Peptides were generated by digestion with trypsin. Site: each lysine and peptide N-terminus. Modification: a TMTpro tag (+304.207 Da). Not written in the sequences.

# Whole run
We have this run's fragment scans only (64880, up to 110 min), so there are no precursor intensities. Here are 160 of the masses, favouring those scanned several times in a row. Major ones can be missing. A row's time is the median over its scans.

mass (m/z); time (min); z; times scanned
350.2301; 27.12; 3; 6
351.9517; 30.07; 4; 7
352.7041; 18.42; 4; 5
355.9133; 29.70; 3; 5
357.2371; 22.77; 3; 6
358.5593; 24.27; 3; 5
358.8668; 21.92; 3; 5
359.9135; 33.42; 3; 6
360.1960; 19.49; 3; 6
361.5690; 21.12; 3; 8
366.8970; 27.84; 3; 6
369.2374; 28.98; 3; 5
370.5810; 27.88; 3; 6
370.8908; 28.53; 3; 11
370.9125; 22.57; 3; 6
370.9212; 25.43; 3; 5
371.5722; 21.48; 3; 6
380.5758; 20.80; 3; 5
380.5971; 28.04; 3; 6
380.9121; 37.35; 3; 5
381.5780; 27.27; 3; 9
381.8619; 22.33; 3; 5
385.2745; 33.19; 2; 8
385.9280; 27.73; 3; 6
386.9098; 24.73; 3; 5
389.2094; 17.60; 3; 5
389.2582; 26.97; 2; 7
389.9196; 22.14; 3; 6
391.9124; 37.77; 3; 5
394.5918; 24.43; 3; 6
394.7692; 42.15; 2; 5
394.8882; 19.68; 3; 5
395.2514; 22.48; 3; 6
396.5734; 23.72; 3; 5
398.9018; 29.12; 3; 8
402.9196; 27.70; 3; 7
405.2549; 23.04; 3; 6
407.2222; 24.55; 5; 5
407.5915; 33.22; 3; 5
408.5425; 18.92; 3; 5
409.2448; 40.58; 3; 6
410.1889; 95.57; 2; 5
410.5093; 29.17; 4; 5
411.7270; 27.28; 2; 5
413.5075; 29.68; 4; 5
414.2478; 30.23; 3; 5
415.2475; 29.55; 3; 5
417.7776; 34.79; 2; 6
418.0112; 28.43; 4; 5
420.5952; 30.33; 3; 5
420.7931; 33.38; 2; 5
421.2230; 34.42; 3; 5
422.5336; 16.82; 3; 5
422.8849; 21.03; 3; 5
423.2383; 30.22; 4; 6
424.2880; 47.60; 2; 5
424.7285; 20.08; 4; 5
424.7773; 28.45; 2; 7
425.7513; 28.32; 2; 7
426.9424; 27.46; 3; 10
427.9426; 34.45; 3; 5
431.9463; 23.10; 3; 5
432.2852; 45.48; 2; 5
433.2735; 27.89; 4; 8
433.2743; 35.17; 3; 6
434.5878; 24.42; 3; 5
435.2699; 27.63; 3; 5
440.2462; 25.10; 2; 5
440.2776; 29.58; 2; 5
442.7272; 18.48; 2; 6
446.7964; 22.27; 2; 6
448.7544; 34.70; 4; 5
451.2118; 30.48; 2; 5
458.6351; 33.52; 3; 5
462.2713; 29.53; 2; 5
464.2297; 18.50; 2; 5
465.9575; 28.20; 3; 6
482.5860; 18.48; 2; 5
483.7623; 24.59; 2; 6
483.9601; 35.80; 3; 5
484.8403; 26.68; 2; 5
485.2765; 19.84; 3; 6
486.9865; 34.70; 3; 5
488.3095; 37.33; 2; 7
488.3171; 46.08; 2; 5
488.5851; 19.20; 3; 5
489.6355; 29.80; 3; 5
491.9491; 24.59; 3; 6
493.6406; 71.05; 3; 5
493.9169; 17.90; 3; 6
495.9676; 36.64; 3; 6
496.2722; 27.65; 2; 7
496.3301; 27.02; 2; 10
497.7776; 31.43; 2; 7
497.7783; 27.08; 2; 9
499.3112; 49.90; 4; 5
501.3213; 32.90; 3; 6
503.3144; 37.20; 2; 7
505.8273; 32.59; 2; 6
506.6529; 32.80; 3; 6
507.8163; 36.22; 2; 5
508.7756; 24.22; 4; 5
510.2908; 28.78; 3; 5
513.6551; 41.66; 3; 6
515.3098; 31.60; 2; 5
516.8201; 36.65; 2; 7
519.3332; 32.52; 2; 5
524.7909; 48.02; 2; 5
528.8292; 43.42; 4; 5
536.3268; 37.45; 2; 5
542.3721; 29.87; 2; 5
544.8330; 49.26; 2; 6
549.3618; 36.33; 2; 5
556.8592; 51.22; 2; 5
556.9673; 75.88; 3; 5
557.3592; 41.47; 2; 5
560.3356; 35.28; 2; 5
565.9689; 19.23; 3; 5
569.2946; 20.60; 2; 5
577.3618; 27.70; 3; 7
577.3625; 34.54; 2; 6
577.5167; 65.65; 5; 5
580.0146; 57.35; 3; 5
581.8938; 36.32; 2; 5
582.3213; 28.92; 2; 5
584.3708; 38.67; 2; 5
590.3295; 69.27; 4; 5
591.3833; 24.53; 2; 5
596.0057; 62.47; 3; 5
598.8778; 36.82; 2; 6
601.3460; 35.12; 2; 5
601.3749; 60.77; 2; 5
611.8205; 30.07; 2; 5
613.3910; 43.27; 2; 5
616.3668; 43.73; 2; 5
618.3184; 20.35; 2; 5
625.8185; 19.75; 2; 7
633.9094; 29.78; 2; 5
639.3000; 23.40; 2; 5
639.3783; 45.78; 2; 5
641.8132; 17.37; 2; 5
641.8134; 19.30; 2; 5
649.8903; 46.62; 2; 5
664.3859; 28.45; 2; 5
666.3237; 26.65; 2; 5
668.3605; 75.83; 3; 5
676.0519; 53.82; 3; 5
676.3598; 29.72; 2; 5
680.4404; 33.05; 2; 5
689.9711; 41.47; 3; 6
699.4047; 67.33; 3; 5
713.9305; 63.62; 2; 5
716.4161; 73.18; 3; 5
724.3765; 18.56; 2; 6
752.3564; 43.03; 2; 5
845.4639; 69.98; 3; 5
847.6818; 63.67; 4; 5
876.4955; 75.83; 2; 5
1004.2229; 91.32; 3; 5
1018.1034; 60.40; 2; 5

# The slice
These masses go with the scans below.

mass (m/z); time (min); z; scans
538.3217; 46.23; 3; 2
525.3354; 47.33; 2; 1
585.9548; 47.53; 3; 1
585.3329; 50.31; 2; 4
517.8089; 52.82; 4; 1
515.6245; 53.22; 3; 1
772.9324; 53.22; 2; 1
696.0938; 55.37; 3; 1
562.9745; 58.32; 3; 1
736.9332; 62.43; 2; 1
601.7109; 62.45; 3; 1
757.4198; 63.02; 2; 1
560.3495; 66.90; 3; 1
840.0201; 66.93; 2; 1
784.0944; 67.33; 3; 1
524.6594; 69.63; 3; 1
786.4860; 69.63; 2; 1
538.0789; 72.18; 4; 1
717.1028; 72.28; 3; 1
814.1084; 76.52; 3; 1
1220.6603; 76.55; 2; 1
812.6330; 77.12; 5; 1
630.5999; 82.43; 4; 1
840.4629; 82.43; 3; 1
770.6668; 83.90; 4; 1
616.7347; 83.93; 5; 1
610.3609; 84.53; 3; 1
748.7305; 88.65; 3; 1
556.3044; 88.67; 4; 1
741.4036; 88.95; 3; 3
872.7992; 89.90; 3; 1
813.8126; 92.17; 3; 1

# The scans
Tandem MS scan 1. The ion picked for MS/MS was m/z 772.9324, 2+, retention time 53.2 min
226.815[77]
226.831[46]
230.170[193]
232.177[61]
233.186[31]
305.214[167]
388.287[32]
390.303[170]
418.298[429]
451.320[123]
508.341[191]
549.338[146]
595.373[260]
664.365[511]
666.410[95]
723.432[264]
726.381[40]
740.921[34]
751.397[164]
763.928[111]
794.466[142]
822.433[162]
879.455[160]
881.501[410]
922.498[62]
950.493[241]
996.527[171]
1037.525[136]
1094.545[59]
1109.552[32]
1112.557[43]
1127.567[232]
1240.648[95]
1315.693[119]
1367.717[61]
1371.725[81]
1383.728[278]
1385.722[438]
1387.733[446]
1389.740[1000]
Marked peaks: 451.320 (y1 +K), 508.341 (y2 +G), 595.373 (y3 +S), 666.410 (y4 +A), 723.432 (y5 +G), 794.466 (y6 +A), 881.501 (y7 +S), 996.527 (y8 +D), 1127.567 (y9 +M), 418.298 (b1 +L), 549.338 (b2 +M), 664.365 (b3 +D), 751.397 (b4 +S), 822.433 (b5 +A), 879.455 (b6 +G), 950.493 (b7 +A), 1037.525 (b8 +S), 1094.545 (b9 +G), 1109.552 (y9-H2O), 390.303 (a1), 922.498 (a7), 763.928 (parent-H2O(2+)), 305.214 (intact tag)
Putative peptide: LMDSAGASGK
ID confidence: very strong

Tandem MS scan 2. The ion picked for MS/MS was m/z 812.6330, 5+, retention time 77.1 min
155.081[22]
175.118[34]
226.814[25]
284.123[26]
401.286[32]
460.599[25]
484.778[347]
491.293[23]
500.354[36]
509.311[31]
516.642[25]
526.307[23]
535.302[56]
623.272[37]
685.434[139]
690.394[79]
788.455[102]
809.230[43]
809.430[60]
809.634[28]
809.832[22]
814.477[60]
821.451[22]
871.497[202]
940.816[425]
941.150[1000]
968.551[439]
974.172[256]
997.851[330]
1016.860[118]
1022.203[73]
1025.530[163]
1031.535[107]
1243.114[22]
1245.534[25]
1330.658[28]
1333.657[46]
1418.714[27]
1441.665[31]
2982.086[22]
Marked peaks: 175.118 (y1 +R), 401.286 (y3 +LL), 500.354 (y4 +V), 685.434 (y6 +GQ), 814.477 (y7 +E), 871.497 (y8 +G), 968.551 (y9 +P), 484.778 (y9(2+)), 535.302 (y10(2+) +T), 491.293 (b1 +W), 509.311 (b6(2+)), 690.394 (b10(2+)), 460.599 (b10(3+)), 788.455 (b12(2+) +PV), 940.816 (b22(3+)), 809.230 (parent-NH3(5+)), 155.081 (int. PG), 284.123 (int. PGE), 809.430 (parent-NH3(5+) 13C), 809.634 (parent-NH3(5+) 13C2), 809.832 (parent-NH3(5+) 13C3), 941.150 (b22(3+) 13C)
Putative peptide: WVLASRPHGAPVPENFRLEEDDVATPGEGQVLLR
ID confidence: strong

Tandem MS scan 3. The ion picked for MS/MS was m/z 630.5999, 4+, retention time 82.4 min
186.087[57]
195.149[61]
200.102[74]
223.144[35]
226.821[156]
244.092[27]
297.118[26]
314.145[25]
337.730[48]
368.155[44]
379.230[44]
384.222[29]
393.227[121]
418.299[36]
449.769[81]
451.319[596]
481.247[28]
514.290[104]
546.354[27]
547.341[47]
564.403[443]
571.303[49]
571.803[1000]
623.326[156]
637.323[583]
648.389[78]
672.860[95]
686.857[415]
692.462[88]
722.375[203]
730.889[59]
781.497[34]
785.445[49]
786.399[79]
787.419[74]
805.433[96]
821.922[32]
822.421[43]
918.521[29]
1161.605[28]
Marked peaks: 451.319 (y1 +K), 564.403 (y2 +L), 692.462 (y3 +Q), 418.299 (b1 +I), 547.341 (b2 +E), 648.389 (b3 +T), 785.445 (b4 +H), 393.227 (b4(2+)), 449.769 (b5(2+) +L), 514.290 (b6(2+) +E), 571.803 (b7(2+) +D), 637.323 (b8(2+) +M), 686.857 (b9(2+) +V), 722.375 (b10(2+) +A), 786.399 (b11(2+) +Q), 821.922 (b12(2+) +A), 384.222 (b4-H2O(2+)), 186.087 (int. AN), 200.102 (int. AQ), 314.145 (int. QAN), 368.155 (int. ETH), 822.421 (b12(2+) 13C)
Putative peptide: IETHLEDMVAQANAQLK
ID confidence: very strong

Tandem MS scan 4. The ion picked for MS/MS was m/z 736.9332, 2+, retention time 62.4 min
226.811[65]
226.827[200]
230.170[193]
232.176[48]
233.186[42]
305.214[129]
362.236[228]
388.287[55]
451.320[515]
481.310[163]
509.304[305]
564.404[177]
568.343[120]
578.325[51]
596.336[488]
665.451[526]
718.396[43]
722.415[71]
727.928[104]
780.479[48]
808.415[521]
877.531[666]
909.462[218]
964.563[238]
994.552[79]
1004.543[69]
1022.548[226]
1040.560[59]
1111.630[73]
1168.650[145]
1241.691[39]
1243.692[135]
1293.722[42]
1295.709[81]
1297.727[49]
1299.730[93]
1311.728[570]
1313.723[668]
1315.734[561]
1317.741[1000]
Marked peaks: 451.320 (y1 +K), 564.404 (y2 +L), 665.451 (y3 +T), 780.479 (y4 +D), 877.531 (y5 +P), 964.563 (y6 +S), 1111.630 (y7 +F), 362.236 (b1 +G), 509.304 (b2 +F), 596.336 (b3 +S), 808.415 (b5 +PD), 909.462 (b6 +T), 1022.548 (b7 +L), 578.325 (b3-H2O), 1004.543 (b7-H2O), 481.310 (a2), 568.343 (a3), 994.552 (a7), 727.928 (parent-H2O(2+)), 305.214 (intact tag)
Putative peptide: GFSPDTLK
ID confidence: very strong

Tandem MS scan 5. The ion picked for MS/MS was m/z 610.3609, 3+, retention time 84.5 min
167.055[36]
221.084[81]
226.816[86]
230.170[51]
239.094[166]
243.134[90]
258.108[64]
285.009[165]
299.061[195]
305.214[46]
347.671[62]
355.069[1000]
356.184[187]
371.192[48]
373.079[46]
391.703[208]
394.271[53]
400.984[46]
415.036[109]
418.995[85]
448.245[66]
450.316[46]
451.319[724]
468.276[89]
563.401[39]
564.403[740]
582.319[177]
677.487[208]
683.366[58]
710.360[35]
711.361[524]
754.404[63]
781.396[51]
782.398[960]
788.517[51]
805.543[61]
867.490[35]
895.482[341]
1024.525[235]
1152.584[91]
Marked peaks: 451.319 (y1 +K), 564.403 (y2 +L), 677.487 (y3 +L), 805.543 (y4 +Q), 468.276 (b1 +Y), 582.319 (b2 +N), 711.361 (b3 +E), 782.398 (b4 +A), 895.482 (b5 +L), 1024.525 (b6 +E), 1152.584 (b7 +Q), 788.517 (y4-NH3), 683.366 (a3), 754.404 (a4), 867.490 (a5), 243.134 (int. LE), 258.108 (int. EQ), 371.192 (int. LEQ), 305.214 (intact tag)
Putative peptide: YNEALEQLLK
ID confidence: very strong

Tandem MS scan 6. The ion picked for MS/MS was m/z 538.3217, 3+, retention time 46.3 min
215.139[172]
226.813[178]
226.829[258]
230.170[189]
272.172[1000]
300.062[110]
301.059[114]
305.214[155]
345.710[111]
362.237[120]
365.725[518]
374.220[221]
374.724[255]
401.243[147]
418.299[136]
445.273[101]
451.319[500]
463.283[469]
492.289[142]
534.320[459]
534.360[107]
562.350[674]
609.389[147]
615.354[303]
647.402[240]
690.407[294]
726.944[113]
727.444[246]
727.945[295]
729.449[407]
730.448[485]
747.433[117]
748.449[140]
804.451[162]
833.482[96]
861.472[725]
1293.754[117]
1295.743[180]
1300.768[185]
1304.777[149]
Marked peaks: 451.319 (y1 +K), 609.389 (y3 +AS), 534.320 (b3 +AGT), 647.402 (b4 +I), 748.449 (b5 +T), 730.448 (b5-H2O), 305.214 (intact tag)
Putative peptide: AGTITAANASK
ID confidence: very strong

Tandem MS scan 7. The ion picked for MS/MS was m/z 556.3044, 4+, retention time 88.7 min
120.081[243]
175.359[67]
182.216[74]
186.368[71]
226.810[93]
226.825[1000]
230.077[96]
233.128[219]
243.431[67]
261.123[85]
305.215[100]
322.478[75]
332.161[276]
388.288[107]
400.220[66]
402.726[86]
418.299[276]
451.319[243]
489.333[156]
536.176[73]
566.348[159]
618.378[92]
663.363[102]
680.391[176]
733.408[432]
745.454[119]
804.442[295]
Marked peaks: 451.319 (y1 +K), 566.348 (y2 +D), 680.391 (y3 +N), 418.299 (b1 +I), 489.333 (b2 +A), 618.378 (b3 +E), 733.408 (b4 +D), 804.442 (b5 +A), 663.363 (y3-NH3), 230.077 (int. ND), 233.128 (int. PY-CO), 261.123 (int. PY), 332.161 (int. APY), 120.081 (F immonium), 305.215 (intact tag)
Putative peptide: IAEDAPYAFLFNDK
ID confidence: very strong

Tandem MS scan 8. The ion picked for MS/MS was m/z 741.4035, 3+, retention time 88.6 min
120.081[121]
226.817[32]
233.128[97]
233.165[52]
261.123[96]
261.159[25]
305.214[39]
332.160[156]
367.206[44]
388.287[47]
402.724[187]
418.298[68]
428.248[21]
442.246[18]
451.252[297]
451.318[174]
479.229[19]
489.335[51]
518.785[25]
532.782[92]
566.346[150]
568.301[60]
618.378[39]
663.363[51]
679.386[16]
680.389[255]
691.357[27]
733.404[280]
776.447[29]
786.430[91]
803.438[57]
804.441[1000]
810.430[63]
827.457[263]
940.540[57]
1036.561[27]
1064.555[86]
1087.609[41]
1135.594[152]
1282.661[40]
Same neutral mass as scan 7, at another charge and at about the same time. The peaks in common include that scan's b1, b2, b3, b4, b5, y1, y2 and y3.
Marked peaks: 451.318 (y1 +K), 566.346 (y2 +D), 680.389 (y3 +N), 827.457 (y4 +F), 940.540 (y5 +L), 1087.609 (y6 +F), 418.298 (b1 +I), 489.335 (b2 +A), 618.378 (b3 +E), 733.404 (b4 +D), 804.441 (b5 +A), 1064.555 (b7 +PY), 1135.594 (b8 +A), 1282.661 (b9 +F), 663.363 (y3-NH3), 810.430 (y4-NH3), 786.430 (b5-H2O), 776.447 (a5), 1036.561 (a7), 233.128 (int. PY-CO), 233.165 (int. FL-CO), 261.123 (int. PY), 261.159 (int. FL), 332.160 (int. APY), 479.229 (int. PYAF), 120.081 (F immonium), 305.214 (intact tag)
Putative peptide: IAEDAPYAFLFNDK
ID confidence: very strong

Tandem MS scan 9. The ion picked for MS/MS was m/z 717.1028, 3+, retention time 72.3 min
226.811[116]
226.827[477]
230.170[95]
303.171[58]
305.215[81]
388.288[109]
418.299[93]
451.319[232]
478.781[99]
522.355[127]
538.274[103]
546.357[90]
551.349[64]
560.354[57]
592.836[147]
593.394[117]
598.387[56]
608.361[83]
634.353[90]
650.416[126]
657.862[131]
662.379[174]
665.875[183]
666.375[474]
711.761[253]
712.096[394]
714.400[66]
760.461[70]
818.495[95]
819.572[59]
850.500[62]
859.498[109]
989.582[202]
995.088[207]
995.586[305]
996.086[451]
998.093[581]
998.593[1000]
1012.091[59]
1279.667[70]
Marked peaks: 451.319 (y1 +K), 522.355 (y2 +A), 593.394 (y3 +A), 819.572 (y5 +LL), 760.461 (b4), 608.361 (b8(2+)), 665.875 (b9(2+) +D), 305.215 (intact tag)
Putative peptide: RVAEALRDDLLAAK
ID confidence: strong

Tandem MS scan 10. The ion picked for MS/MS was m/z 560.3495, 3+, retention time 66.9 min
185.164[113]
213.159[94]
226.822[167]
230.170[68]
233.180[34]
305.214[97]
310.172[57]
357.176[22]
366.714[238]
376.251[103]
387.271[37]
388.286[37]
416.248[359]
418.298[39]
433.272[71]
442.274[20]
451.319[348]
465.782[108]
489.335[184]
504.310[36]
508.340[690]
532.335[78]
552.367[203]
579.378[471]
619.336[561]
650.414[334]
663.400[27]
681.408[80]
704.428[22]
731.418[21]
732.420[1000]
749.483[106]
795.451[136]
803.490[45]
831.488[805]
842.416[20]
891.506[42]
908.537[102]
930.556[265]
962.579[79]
Marked peaks: 451.319 (y1 +K), 508.340 (y2 +G), 579.378 (y3 +A), 650.414 (y4 +A), 749.483 (y5 +V), 433.272 (b1 +Q), 504.310 (b2 +A), 619.336 (b3 +D), 732.420 (b4 +L), 831.488 (b5 +V), 930.556 (b6 +V), 704.428 (a4), 803.490 (a5), 185.164 (int. LV-CO), 213.159 (int. LV), 305.214 (intact tag)
Putative peptide: QADLVVVAAGK
ID confidence: very strong

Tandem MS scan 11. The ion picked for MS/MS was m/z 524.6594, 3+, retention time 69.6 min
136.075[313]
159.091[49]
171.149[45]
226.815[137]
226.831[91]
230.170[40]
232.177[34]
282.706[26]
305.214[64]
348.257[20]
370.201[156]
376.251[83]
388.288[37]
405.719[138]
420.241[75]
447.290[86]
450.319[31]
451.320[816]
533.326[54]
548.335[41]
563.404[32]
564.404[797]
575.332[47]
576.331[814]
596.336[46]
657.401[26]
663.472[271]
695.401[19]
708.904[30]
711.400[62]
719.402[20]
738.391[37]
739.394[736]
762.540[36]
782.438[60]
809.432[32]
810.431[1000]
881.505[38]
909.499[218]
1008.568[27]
Marked peaks: 451.320 (y1 +K), 564.404 (y2 +L), 282.706 (y2(2+)), 663.472 (y3 +V), 762.540 (y4 +V), 376.251 (b1 +A), 447.290 (b2 +A), 576.331 (b3 +E), 739.394 (b4 +Y), 810.431 (b5 +A), 909.499 (b6 +V), 1008.568 (b7 +V), 348.257 (a1), 548.335 (a3), 711.400 (a4), 782.438 (a5), 881.505 (a6), 136.075 (Y immonium), 305.214 (intact tag)
Putative peptide: AAEYAVVLK
ID confidence: very strong

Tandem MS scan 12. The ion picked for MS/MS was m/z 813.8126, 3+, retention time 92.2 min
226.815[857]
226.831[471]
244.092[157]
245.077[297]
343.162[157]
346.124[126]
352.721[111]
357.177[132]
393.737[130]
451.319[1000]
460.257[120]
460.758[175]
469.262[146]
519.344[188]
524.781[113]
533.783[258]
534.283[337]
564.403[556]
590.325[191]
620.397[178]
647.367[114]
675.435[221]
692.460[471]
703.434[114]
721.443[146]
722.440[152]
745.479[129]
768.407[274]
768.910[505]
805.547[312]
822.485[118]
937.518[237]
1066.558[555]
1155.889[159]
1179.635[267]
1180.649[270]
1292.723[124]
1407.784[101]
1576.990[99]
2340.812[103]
Marked peaks: 451.319 (y1 +K), 564.403 (y2 +L), 692.460 (y3 +Q), 805.547 (y4 +I), 519.344 (b2 +TI), 620.397 (b3 +T), 721.443 (b4 +T), 822.485 (b5 +T), 937.518 (b6 +D), 1066.558 (b7 +E), 1179.635 (b8 +L), 1292.723 (b9 +L), 675.435 (y3-NH3), 703.434 (b4-H2O), 244.092 (int. NE), 245.077 (int. DE), 343.162 (int. NEV), 346.124 (int. TDE), 357.177 (int. LNE), 1180.649 (b8 13C)
Putative peptide: TITTTDELLNEVIQLK
ID confidence: very strong

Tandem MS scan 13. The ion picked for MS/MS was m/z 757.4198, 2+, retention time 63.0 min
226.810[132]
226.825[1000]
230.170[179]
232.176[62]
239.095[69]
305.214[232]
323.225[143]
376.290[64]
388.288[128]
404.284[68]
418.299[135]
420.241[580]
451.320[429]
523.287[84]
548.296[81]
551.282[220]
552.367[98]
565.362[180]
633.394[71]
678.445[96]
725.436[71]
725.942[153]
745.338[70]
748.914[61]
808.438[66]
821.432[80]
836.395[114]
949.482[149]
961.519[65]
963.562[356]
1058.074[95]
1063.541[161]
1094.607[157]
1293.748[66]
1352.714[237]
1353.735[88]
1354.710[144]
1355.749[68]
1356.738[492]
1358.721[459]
Marked peaks: 451.320 (y1 +K), 565.362 (y2 +N), 678.445 (y3 +L), 963.562 (y6 +PGM), 1094.607 (y7 +M), 420.241 (b1 +D), 551.282 (b2 +M), 836.395 (b5 +PGM), 949.482 (b6 +L), 523.287 (a2), 748.914 (parent-NH3(2+)), 305.214 (intact tag)
Putative peptide: DMPGMLNK
ID confidence: very strong

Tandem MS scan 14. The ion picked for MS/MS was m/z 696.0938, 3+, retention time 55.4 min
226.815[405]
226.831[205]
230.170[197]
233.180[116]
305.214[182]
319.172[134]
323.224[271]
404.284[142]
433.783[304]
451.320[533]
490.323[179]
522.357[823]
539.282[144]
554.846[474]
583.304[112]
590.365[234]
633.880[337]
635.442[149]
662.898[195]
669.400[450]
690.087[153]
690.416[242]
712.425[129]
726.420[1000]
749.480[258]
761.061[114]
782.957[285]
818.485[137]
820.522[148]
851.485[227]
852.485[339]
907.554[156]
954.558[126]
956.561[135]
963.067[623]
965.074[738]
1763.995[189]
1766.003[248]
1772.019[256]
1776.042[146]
Marked peaks: 451.320 (y1 +K), 522.357 (y2 +A), 635.442 (y3 +I), 749.480 (y4 +N), 820.522 (y5 +A), 907.554 (y6 +S), 433.783 (b2(2+) +KE), 490.323 (b3(2+) +L), 554.846 (b4(2+) +E), 590.365 (b5(2+) +A), 633.880 (b6(2+) +S), 669.400 (b7(2+) +A), 726.420 (b8(2+) +N), 782.957 (b9(2+) +I), 818.485 (b10(2+) +A), 690.087 (parent-H2O(3+)), 690.416 (parent-NH3(3+)), 305.214 (intact tag)
Putative peptide: KELEASANIAK
ID confidence: very strong

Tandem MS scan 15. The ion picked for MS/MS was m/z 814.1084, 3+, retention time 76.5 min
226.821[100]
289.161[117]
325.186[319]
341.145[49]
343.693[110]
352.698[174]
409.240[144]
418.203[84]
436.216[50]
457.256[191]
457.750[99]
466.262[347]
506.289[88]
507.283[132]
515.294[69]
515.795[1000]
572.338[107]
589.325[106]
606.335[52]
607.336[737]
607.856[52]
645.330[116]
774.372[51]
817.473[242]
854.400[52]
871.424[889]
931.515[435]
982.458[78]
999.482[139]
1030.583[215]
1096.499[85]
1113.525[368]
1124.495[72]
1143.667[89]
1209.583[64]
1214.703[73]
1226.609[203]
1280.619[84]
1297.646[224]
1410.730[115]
Marked peaks: 289.161 (y2 +NR), 418.203 (y3 +E), 645.330 (y5 +NI), 774.372 (y6 +E), 871.424 (y7 +P), 436.216 (y7(2+)), 999.482 (y8 +Q), 1113.525 (y9 +N), 1226.609 (y10 +L), 1297.646 (y11 +A), 1410.730 (y12 +L), 506.289 (b2 +SN), 607.336 (b3 +T), 817.473 (b5 +PL), 931.515 (b6 +N), 1030.583 (b7 +V), 1143.667 (b8 +L), 1214.703 (b9 +A), 854.400 (y7-NH3), 982.458 (y8-NH3), 1096.499 (y9-NH3), 1209.583 (y10-NH3), 1280.619 (y11-NH3), 589.325 (b3-H2O), 325.186 (int. PLN), 341.145 (int. PEN)
Putative peptide: SNTPLNVLALNQPENIENR
ID confidence: very strong

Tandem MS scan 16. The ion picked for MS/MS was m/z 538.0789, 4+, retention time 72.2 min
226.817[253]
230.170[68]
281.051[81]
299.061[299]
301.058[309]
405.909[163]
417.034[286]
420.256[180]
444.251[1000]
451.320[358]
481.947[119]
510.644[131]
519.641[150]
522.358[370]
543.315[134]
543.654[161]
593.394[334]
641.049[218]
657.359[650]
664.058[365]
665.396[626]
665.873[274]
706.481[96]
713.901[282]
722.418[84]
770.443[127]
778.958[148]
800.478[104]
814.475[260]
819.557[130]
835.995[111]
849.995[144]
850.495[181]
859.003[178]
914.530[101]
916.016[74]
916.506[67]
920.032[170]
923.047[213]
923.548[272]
The same neutral mass as scan 9, at another charge and at about the same time. Recurring here: that scan's b9(2+), y1, y2, y3 and y5.
Marked peaks: 451.320 (y1 +K), 522.358 (y2 +A), 593.394 (y3 +A), 706.481 (y4 +L), 819.557 (y5 +L), 405.909 (b8(3+)), 665.873 (b9(2+) +D), 444.251 (b9(3+)), 722.418 (b10(2+) +L), 481.947 (b10(3+)), 778.958 (b11(2+) +L), 519.641 (b11(3+)), 814.475 (b12(2+) +A), 543.315 (b12(3+)), 849.995 (b13(2+) +A), 835.995 (y13-H2O(2+)), 657.359 (b9-NH3(2+)), 713.901 (b10-NH3(2+)), 770.443 (b11-NH3(2+)), 543.654 (b12(3+) 13C), 850.495 (b13(2+) 13C)
Putative peptide: RVAEALRDDLLAAK
ID confidence: strong

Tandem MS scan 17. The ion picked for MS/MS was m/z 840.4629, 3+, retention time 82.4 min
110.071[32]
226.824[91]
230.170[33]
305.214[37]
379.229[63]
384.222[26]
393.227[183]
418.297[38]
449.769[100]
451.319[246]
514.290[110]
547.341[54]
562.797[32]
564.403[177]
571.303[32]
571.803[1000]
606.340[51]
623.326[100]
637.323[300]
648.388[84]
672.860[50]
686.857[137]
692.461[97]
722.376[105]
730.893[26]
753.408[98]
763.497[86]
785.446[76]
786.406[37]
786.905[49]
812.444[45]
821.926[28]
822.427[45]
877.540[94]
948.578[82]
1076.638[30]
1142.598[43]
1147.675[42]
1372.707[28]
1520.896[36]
The same neutral mass as scan 3, at another charge and at about the same time. The peaks in common include that scan's b8(2+), b9(2+), b10(2+), b11(2+), b12(2+), y1, y2 and y3.
Marked peaks: 451.319 (y1 +K), 564.403 (y2 +L), 692.461 (y3 +Q), 763.497 (y4 +A), 877.540 (y5 +N), 948.578 (y6 +A), 1076.638 (y7 +Q), 1147.675 (y8 +A), 418.297 (b1 +I), 547.341 (b2 +E), 648.388 (b3 +T), 785.446 (b4 +H), 393.227 (b4(2+)), 449.769 (b5(2+) +L), 514.290 (b6(2+) +E), 1142.598 (b7 +D), 571.803 (b7(2+)), 637.323 (b8(2+) +M), 1372.707 (b9 +V), 686.857 (b9(2+)), 722.376 (b10(2+) +A), 786.406 (b11(2+) +Q), 821.926 (b12(2+) +A), 384.222 (b4-H2O(2+)), 562.797 (b7-H2O(2+)), 110.071 (H immonium), 305.214 (intact tag), 786.905 (b11(2+) 13C), 822.427 (b12(2+) 13C)
Putative peptide: IETHLEDMVAQANAQLK
ID confidence: very strong

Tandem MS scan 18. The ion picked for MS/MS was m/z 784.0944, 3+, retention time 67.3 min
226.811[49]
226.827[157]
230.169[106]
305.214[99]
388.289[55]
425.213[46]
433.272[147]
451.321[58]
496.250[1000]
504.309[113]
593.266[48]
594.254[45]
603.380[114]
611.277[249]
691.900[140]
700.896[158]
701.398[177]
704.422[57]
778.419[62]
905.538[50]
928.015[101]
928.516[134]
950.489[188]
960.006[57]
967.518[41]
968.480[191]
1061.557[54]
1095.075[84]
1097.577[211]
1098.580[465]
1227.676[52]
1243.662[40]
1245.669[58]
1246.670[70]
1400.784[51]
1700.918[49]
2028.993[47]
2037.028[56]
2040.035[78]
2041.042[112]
Marked peaks: 425.213 (y3 +YSR), 496.250 (y4 +A), 611.277 (y5 +N(+0.98)), 968.480 (y8 +PFL), 1400.784 (y9 +K), 700.896 (y9(2+)), 433.272 (b1 +Q), 504.309 (b2 +A), 603.380 (b3 +V), 704.422 (b4 +T), 950.489 (b6 +MD), 691.900 (b7(2+) +K), 928.015 (b11(2+)), 593.266 (y5-H2O), 594.254 (y5-NH3), 778.419 (parent-NH3(3+)), 305.214 (intact tag), 701.398 (y9(2+) 13C), 928.516 (b11(2+) 13C)
Putative peptide: QAVTMDKPFLN(+0.98)AYSR
ID confidence: very strong

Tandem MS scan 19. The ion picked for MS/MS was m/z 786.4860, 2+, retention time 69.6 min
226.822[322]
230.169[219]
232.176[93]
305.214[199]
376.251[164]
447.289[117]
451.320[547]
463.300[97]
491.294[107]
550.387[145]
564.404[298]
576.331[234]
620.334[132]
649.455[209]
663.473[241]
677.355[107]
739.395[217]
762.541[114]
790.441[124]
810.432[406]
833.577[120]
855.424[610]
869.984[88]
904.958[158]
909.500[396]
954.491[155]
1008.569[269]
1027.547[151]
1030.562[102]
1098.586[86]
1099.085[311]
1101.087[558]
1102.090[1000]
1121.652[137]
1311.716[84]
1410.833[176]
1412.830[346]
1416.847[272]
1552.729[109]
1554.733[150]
Same neutral mass as scan 11, in a different charge state and at about the same time. Recurring here: that scan's b4, b5, b6, b7, y1, y2, y3 and y4.
Marked peaks: 451.320 (y1 +K), 564.404 (y2 +L), 663.473 (y3 +V), 762.541 (y4 +V), 833.577 (y5 +A), 376.251 (b1 +A), 447.289 (b2 +A), 576.331 (b3 +E), 739.395 (b4 +Y), 810.432 (b5 +A), 909.500 (b6 +V), 1008.569 (b7 +V), 1121.652 (b8 +L), 305.214 (intact tag)
Putative peptide: AAEYAVVLK
ID confidence: very strong

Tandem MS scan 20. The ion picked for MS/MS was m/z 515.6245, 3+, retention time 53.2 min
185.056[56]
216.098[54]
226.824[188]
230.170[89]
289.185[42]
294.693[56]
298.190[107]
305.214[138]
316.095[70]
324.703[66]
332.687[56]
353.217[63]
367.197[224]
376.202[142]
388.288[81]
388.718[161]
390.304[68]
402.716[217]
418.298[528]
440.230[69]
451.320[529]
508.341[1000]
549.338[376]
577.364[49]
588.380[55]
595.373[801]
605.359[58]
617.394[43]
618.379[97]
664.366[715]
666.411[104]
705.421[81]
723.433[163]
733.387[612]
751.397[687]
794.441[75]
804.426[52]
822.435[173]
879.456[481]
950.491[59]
The same neutral mass as scan 1, in a different charge state and at about the same time. Shared peaks include that scan's b5, b6, b7, y1, y2, y3, y4 and y5.
Marked peaks: 451.320 (y1 +K), 508.341 (y2 +G), 595.373 (y3 +S), 298.190 (y3(2+)), 666.411 (y4 +A), 723.433 (y5 +G), 418.298 (b1 +L), 549.338 (b2 +M), 664.366 (b3 +D), 751.397 (b4 +S), 822.435 (b5 +A), 879.456 (b6 +G), 950.491 (b7 +A), 577.364 (y3-H2O), 289.185 (y3-H2O(2+)), 324.703 (y4-H2O(2+)), 705.421 (y5-H2O), 353.217 (y5-H2O(2+)), 733.387 (b4-H2O), 804.426 (b5-H2O), 390.304 (a1), 794.441 (a5), 216.098 (int. SAG), 305.214 (intact tag)
Putative peptide: LMDSAGASGK
ID confidence: very strong

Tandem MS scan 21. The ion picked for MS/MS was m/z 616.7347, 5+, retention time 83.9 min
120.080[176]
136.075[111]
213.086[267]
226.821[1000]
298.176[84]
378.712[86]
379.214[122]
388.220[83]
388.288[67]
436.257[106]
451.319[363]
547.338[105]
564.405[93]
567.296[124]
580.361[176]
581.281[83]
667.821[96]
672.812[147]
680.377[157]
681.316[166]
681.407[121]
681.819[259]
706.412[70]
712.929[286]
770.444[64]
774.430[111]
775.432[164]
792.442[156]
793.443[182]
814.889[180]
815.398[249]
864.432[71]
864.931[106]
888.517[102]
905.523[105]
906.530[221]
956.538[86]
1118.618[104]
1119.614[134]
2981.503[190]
Marked peaks: 451.319 (y1 +K), 564.405 (y2 +L), 712.929 (y9(2+)), 770.444 (y10(2+) +D), 956.538 (y14(2+)), 436.257 (b1 +M), 567.296 (b2 +M), 680.377 (b3 +L), 120.080 (F immonium)
Putative peptide: MMLFDEPTSALDPELRHEVLK
ID confidence: strong

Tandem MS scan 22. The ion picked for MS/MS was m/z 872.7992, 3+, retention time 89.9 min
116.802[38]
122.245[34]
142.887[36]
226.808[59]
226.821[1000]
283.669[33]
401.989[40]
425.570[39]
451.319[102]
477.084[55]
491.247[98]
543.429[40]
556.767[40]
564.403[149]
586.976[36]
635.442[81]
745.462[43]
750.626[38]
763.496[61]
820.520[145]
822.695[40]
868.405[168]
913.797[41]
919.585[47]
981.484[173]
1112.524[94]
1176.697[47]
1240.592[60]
Marked peaks: 451.319 (y1 +K), 564.403 (y2 +L), 635.442 (y3 +A), 763.496 (y4 +Q), 820.520 (y5 +G), 919.585 (y6 +V), 1176.697 (y8 +EQ), 868.405 (b5), 981.484 (b6 +L), 1112.524 (b7 +M), 1240.592 (b8 +Q)
Putative peptide: MTDSELMQLSEQVGQALK
ID confidence: very strong

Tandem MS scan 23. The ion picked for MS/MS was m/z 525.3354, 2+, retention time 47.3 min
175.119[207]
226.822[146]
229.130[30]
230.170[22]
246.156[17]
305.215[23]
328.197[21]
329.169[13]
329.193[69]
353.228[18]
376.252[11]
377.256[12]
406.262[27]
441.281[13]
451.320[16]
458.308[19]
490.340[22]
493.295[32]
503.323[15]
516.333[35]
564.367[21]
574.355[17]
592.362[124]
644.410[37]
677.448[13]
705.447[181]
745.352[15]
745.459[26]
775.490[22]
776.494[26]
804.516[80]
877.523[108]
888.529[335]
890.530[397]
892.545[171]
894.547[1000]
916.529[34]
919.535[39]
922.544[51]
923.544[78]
Marked peaks: 175.119 (y1 +R), 246.156 (y2 +A), 458.308 (y4 +LV), 644.410 (y6 +SV), 406.262 (b1 +T), 493.295 (b2 +S), 592.362 (b3 +V), 705.447 (b4 +L), 804.516 (b5 +V), 229.130 (y2-NH3), 328.197 (y3-NH3), 441.281 (y4-NH3), 574.355 (b3-H2O), 564.367 (a3), 677.448 (a4), 516.333 (parent-H2O(2+)), 305.215 (intact tag)
Putative peptide: TSVLVAR
ID confidence: very strong

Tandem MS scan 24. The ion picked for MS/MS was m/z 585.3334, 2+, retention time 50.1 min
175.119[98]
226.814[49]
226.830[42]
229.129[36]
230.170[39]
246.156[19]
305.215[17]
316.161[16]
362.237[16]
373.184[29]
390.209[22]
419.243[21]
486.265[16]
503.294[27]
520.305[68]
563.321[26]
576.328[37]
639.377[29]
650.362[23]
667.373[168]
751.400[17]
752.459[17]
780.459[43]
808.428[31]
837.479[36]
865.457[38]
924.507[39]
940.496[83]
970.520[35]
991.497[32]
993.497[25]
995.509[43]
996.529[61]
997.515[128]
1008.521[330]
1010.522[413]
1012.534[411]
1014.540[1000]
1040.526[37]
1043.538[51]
Marked peaks: 175.119 (y1 +R), 246.156 (y2 +A), 390.209 (y4 +GS), 503.294 (y5 +L), 650.362 (y6 +F), 808.428 (y8 +GT), 362.237 (b1 +G), 520.305 (b3 +GT), 667.373 (b4 +F), 780.459 (b5 +L), 837.479 (b6 +G), 924.507 (b7 +S), 229.129 (y2-NH3), 316.161 (y3-NH3), 373.184 (y4-NH3), 486.265 (y5-NH3), 639.377 (a4), 752.459 (a5), 576.328 (parent-H2O(2+)), 305.215 (intact tag)
Putative peptide: GGTFLGSAR
ID confidence: very strong

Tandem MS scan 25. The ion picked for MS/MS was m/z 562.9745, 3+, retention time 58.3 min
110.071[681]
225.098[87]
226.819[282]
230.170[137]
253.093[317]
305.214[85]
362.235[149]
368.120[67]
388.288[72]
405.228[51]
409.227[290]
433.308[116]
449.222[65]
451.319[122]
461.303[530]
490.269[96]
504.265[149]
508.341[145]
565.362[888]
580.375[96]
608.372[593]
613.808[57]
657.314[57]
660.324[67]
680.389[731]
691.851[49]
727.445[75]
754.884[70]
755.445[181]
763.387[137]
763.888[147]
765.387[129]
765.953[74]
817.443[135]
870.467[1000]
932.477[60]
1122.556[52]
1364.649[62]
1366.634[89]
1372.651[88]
Marked peaks: 451.319 (y1 +K), 508.341 (y2 +G), 565.362 (y3 +G), 680.389 (y4 +D), 817.443 (y5 +H), 409.227 (y5(2+)), 932.477 (y6 +D), 613.808 (y8(2+) +FF), 362.235 (b1 +G), 461.303 (b2 +V), 608.372 (b3 +F), 755.445 (b4 +F), 870.467 (b5 +D), 504.265 (b6(2+) +H), 1122.556 (b7 +D), 433.308 (a2), 580.375 (a3), 727.445 (a4), 225.098 (int. DH-CO), 253.093 (int. DH), 368.120 (int. DHD), 110.071 (H immonium), 305.214 (intact tag)
Putative peptide: GVFFDHDGGK
ID confidence: very strong

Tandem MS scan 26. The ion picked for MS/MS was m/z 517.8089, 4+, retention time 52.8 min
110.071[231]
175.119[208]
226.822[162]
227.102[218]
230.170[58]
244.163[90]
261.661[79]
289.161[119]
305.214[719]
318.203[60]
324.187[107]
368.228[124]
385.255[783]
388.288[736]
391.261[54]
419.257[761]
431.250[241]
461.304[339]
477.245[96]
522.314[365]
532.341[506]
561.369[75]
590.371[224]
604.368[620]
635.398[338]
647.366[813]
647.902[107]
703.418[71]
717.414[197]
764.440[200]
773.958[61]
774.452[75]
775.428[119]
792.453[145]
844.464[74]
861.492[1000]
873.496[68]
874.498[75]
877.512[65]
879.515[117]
Marked peaks: 175.119 (y1 +R), 385.255 (y3 +PL), 522.314 (y4 +H), 261.661 (y4(2+)), 635.398 (y5 +I), 318.203 (y5(2+)), 764.440 (y6 +E), 861.492 (y7 +P), 431.250 (y7(2+)), 419.257 (b1 +N), 532.341 (b2 +L), 647.366 (b3 +D), 775.428 (b4 +Q), 604.368 (b5(2+) +K), 717.414 (b7(2+) +PE), 773.958 (b8(2+) +I), 368.228 (y3-NH3), 844.464 (y7-NH3), 391.261 (a1), 227.102 (int. PE), 477.245 (int. PEIH), 561.369 (int. QK), 110.071 (H immonium), 305.214 (intact tag)
Putative peptide: NLDQKPEIHPLR
ID confidence: very strong

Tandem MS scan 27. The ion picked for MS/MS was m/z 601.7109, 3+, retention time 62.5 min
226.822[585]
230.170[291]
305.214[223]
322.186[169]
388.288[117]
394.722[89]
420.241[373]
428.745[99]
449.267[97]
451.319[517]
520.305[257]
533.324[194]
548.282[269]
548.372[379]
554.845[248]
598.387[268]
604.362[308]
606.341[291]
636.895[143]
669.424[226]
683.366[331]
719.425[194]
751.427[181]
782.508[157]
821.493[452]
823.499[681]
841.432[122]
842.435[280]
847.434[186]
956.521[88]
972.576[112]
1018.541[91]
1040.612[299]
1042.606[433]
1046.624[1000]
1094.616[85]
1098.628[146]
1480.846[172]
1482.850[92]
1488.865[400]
Marked peaks: 451.319 (y1 +K), 548.372 (y2 +P), 554.845 (b4(2+)), 305.214 (intact tag)
Putative peptide: EKIEFPK
ID confidence: strong
Likely also present: GSAYYLGVHPEFR, charge 3, m/z 600.65; its peaks: 322.186 (y2), 449.267 (b2), 520.305 (b3), 548.282 (y4), 683.366 (b4), 841.432 (y7)

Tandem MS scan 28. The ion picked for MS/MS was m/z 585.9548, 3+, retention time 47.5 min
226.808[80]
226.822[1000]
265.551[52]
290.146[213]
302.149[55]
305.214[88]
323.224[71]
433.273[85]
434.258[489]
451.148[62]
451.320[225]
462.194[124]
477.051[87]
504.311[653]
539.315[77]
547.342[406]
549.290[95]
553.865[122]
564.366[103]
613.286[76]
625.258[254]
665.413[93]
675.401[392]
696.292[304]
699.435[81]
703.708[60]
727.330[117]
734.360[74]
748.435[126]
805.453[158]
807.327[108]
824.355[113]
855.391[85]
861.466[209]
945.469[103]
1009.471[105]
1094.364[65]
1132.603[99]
Marked peaks: 290.146 (y2 +DR), 462.194 (y4 +GD), 625.258 (y5 +Y), 696.292 (y6 +A), 824.355 (y7 +Q), 434.258 (b1 +E), 547.342 (b2 +L), 675.401 (b3 +Q), 861.466 (b5 +AD), 807.327 (y7-NH3), 451.148 (int. YGDD), 305.214 (intact tag)
Putative peptide: ELQADAQAYGDDR
ID confidence: very strong

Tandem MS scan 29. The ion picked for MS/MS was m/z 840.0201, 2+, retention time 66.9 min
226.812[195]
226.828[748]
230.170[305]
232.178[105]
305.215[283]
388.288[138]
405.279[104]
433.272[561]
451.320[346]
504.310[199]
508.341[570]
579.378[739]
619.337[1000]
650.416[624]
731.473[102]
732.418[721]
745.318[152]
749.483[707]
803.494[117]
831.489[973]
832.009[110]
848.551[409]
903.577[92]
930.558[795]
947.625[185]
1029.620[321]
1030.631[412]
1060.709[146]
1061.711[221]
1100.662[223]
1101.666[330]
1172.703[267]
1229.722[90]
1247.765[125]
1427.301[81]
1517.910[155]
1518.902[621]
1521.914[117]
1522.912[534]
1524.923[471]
The same neutral mass as scan 10, at another charge and at about the same time. The peaks in common include scan 10's b4, b5, b6, y1, y2, y3, y4 and y5.
Marked peaks: 451.320 (y1 +K), 508.341 (y2 +G), 579.378 (y3 +A), 650.416 (y4 +A), 749.483 (y5 +V), 848.551 (y6 +V), 947.625 (y7 +V), 1060.709 (y8 +L), 433.272 (b1 +Q), 504.310 (b2 +A), 619.337 (b3 +D), 732.418 (b4 +L), 831.489 (b5 +V), 930.558 (b6 +V), 1029.620 (b7 +V), 1100.662 (b8 +A), 405.279 (a1), 803.494 (a5), 305.215 (intact tag), 1030.631 (b7 13C)
Putative peptide: QADLVVVAAGK
ID confidence: very strong

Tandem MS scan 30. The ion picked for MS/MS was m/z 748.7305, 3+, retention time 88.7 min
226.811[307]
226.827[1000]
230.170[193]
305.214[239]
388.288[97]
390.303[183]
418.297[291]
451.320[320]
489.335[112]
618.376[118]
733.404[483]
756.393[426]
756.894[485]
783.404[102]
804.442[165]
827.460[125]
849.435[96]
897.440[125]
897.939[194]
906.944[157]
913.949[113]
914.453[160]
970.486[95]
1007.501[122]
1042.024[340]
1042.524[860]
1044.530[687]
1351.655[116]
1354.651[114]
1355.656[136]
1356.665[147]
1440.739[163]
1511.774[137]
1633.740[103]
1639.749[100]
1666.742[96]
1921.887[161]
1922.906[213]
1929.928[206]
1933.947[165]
Relative to scan 8, this peptide measures about 21.98 Da heavier. Recurring here: scan 8's b1, b2, b3, b4, b5 and y1. Moved by the same mass: that scan's y4 to 849.435.
Marked peaks: 451.320 (y1 +K), 849.435 (y4 +FND(+21.98)), 1440.739 (y9), 1511.774 (y10 +A), 756.393 (y10(2+)), 913.949 (y13(2+) +AED), 418.297 (b1 +I), 489.335 (b2 +A), 618.376 (b3 +E), 733.404 (b4 +D), 804.442 (b5 +A), 390.303 (a1), 305.214 (intact tag), 756.894 (y10(2+) 13C), 914.453 (y13(2+) 13C)
Putative peptide: IAEDAPYAFLFNDK and a sodium ion in place of a proton (+21.982 Da), position not fixed by the fragments
ID confidence: strong

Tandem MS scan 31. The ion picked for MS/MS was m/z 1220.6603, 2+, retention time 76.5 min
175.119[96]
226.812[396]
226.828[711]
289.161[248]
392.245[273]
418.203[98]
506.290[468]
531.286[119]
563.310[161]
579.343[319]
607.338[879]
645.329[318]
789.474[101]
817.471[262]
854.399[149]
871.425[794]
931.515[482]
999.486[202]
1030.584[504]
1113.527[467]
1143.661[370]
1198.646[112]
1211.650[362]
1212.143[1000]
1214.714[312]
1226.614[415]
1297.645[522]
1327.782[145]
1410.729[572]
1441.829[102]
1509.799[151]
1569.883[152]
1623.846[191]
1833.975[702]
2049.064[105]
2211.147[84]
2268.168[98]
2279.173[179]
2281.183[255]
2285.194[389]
Same neutral mass as scan 15, at another charge and at about the same time. Shared peaks include scan 15's y3, y5, y7, y8, y9, y10, y11 and y12.
Marked peaks: 175.119 (y1 +R), 289.161 (y2 +N), 418.203 (y3 +E), 531.286 (y4 +I), 645.329 (y5 +N), 871.425 (y7 +PE), 999.486 (y8 +Q), 1113.527 (y9 +N), 1226.614 (y10 +L), 1297.645 (y11 +A), 1410.729 (y12 +L), 1509.799 (y13 +V), 1623.846 (y14 +N), 1833.975 (y16 +PL), 2049.064 (y18 +NT), 392.245 (b1 +S), 506.290 (b2 +N), 607.338 (b3 +T), 817.471 (b5 +PL), 931.515 (b6 +N), 1030.584 (b7 +V), 1143.661 (b8 +L), 1214.714 (b9 +A), 1327.782 (b10 +L), 1441.829 (b11 +N), 1569.883 (b12 +Q), 854.399 (y7-NH3), 579.343 (a3), 789.474 (a5), 1211.650 (parent-H2O(2+)), 1212.143 (parent-NH3(2+))
Putative peptide: SNTPLNVLALNQPENIENR
ID confidence: very strong

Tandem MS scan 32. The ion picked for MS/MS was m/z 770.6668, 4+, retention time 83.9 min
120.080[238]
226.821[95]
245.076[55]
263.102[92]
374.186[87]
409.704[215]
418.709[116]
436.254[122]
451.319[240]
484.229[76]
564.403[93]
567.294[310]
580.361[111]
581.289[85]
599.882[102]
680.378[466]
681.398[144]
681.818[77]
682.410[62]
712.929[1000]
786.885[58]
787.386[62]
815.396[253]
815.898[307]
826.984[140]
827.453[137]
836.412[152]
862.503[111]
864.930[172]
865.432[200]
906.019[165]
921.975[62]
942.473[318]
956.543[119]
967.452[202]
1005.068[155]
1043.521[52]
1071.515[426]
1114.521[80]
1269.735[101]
Same neutral mass as scan 21, in a different charge state and at about the same time. Recurring here: that scan's b1, b2, b3, y1, y2, y9(2+) and y14(2+).
Marked peaks: 451.319 (y1 +K), 564.403 (y2 +L), 599.882 (y7(2+)), 712.929 (y9(2+) +PE), 826.984 (y11(2+) +LD), 862.503 (y12(2+) +A), 906.019 (y13(2+) +S), 956.543 (y14(2+) +T), 1005.068 (y15(2+) +P), 436.254 (b1 +M), 567.294 (b2 +M), 680.378 (b3 +L), 827.453 (b4 +F), 942.473 (b5 +D), 1071.515 (b6 +E), 1043.521 (a6), 245.076 (int. DE), 263.102 (int. FD), 120.080 (F immonium)
Putative peptide: MMLFDEPTSALDPELRHEVLK
ID confidence: very strong

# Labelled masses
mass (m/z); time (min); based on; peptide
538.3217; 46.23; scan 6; AGTITAANASK
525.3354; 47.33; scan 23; TSVLVAR
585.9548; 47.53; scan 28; ELQADAQAYGDDR
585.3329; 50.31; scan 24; GGTFLGSAR
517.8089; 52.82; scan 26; NLDQKPEIHPLR
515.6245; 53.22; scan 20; LMDSAGASGK
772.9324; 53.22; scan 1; LMDSAGASGK
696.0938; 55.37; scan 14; KELEASANIAK
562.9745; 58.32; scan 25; GVFFDHDGGK
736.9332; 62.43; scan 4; GFSPDTLK
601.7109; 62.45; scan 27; EKIEFPK
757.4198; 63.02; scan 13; DMPGMLNK
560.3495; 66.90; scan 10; QADLVVVAAGK
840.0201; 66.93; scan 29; QADLVVVAAGK
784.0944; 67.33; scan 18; QAVTMDKPFLN(+0.98)AYSR
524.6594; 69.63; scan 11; AAEYAVVLK
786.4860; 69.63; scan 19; AAEYAVVLK
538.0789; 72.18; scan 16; RVAEALRDDLLAAK
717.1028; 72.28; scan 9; RVAEALRDDLLAAK
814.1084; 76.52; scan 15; SNTPLNVLALNQPENIENR
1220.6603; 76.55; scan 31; SNTPLNVLALNQPENIENR
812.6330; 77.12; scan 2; WVLASRPHGAPVPENFRLEEDDVATPGEGQVLLR
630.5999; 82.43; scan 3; IETHLEDMVAQANAQLK
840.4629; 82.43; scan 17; IETHLEDMVAQANAQLK
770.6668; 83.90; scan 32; MMLFDEPTSALDPELRHEVLK
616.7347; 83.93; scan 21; MMLFDEPTSALDPELRHEVLK
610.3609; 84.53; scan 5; YNEALEQLLK
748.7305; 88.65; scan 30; IAEDAPYAFLFNDK + a sodium ion in place of a proton (+21.982 Da) (site open)
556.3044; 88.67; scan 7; IAEDAPYAFLFNDK
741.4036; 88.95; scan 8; IAEDAPYAFLFNDK
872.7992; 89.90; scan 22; MTDSELMQLSEQVGQALK
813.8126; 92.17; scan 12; TITTTDELLNEVIQLK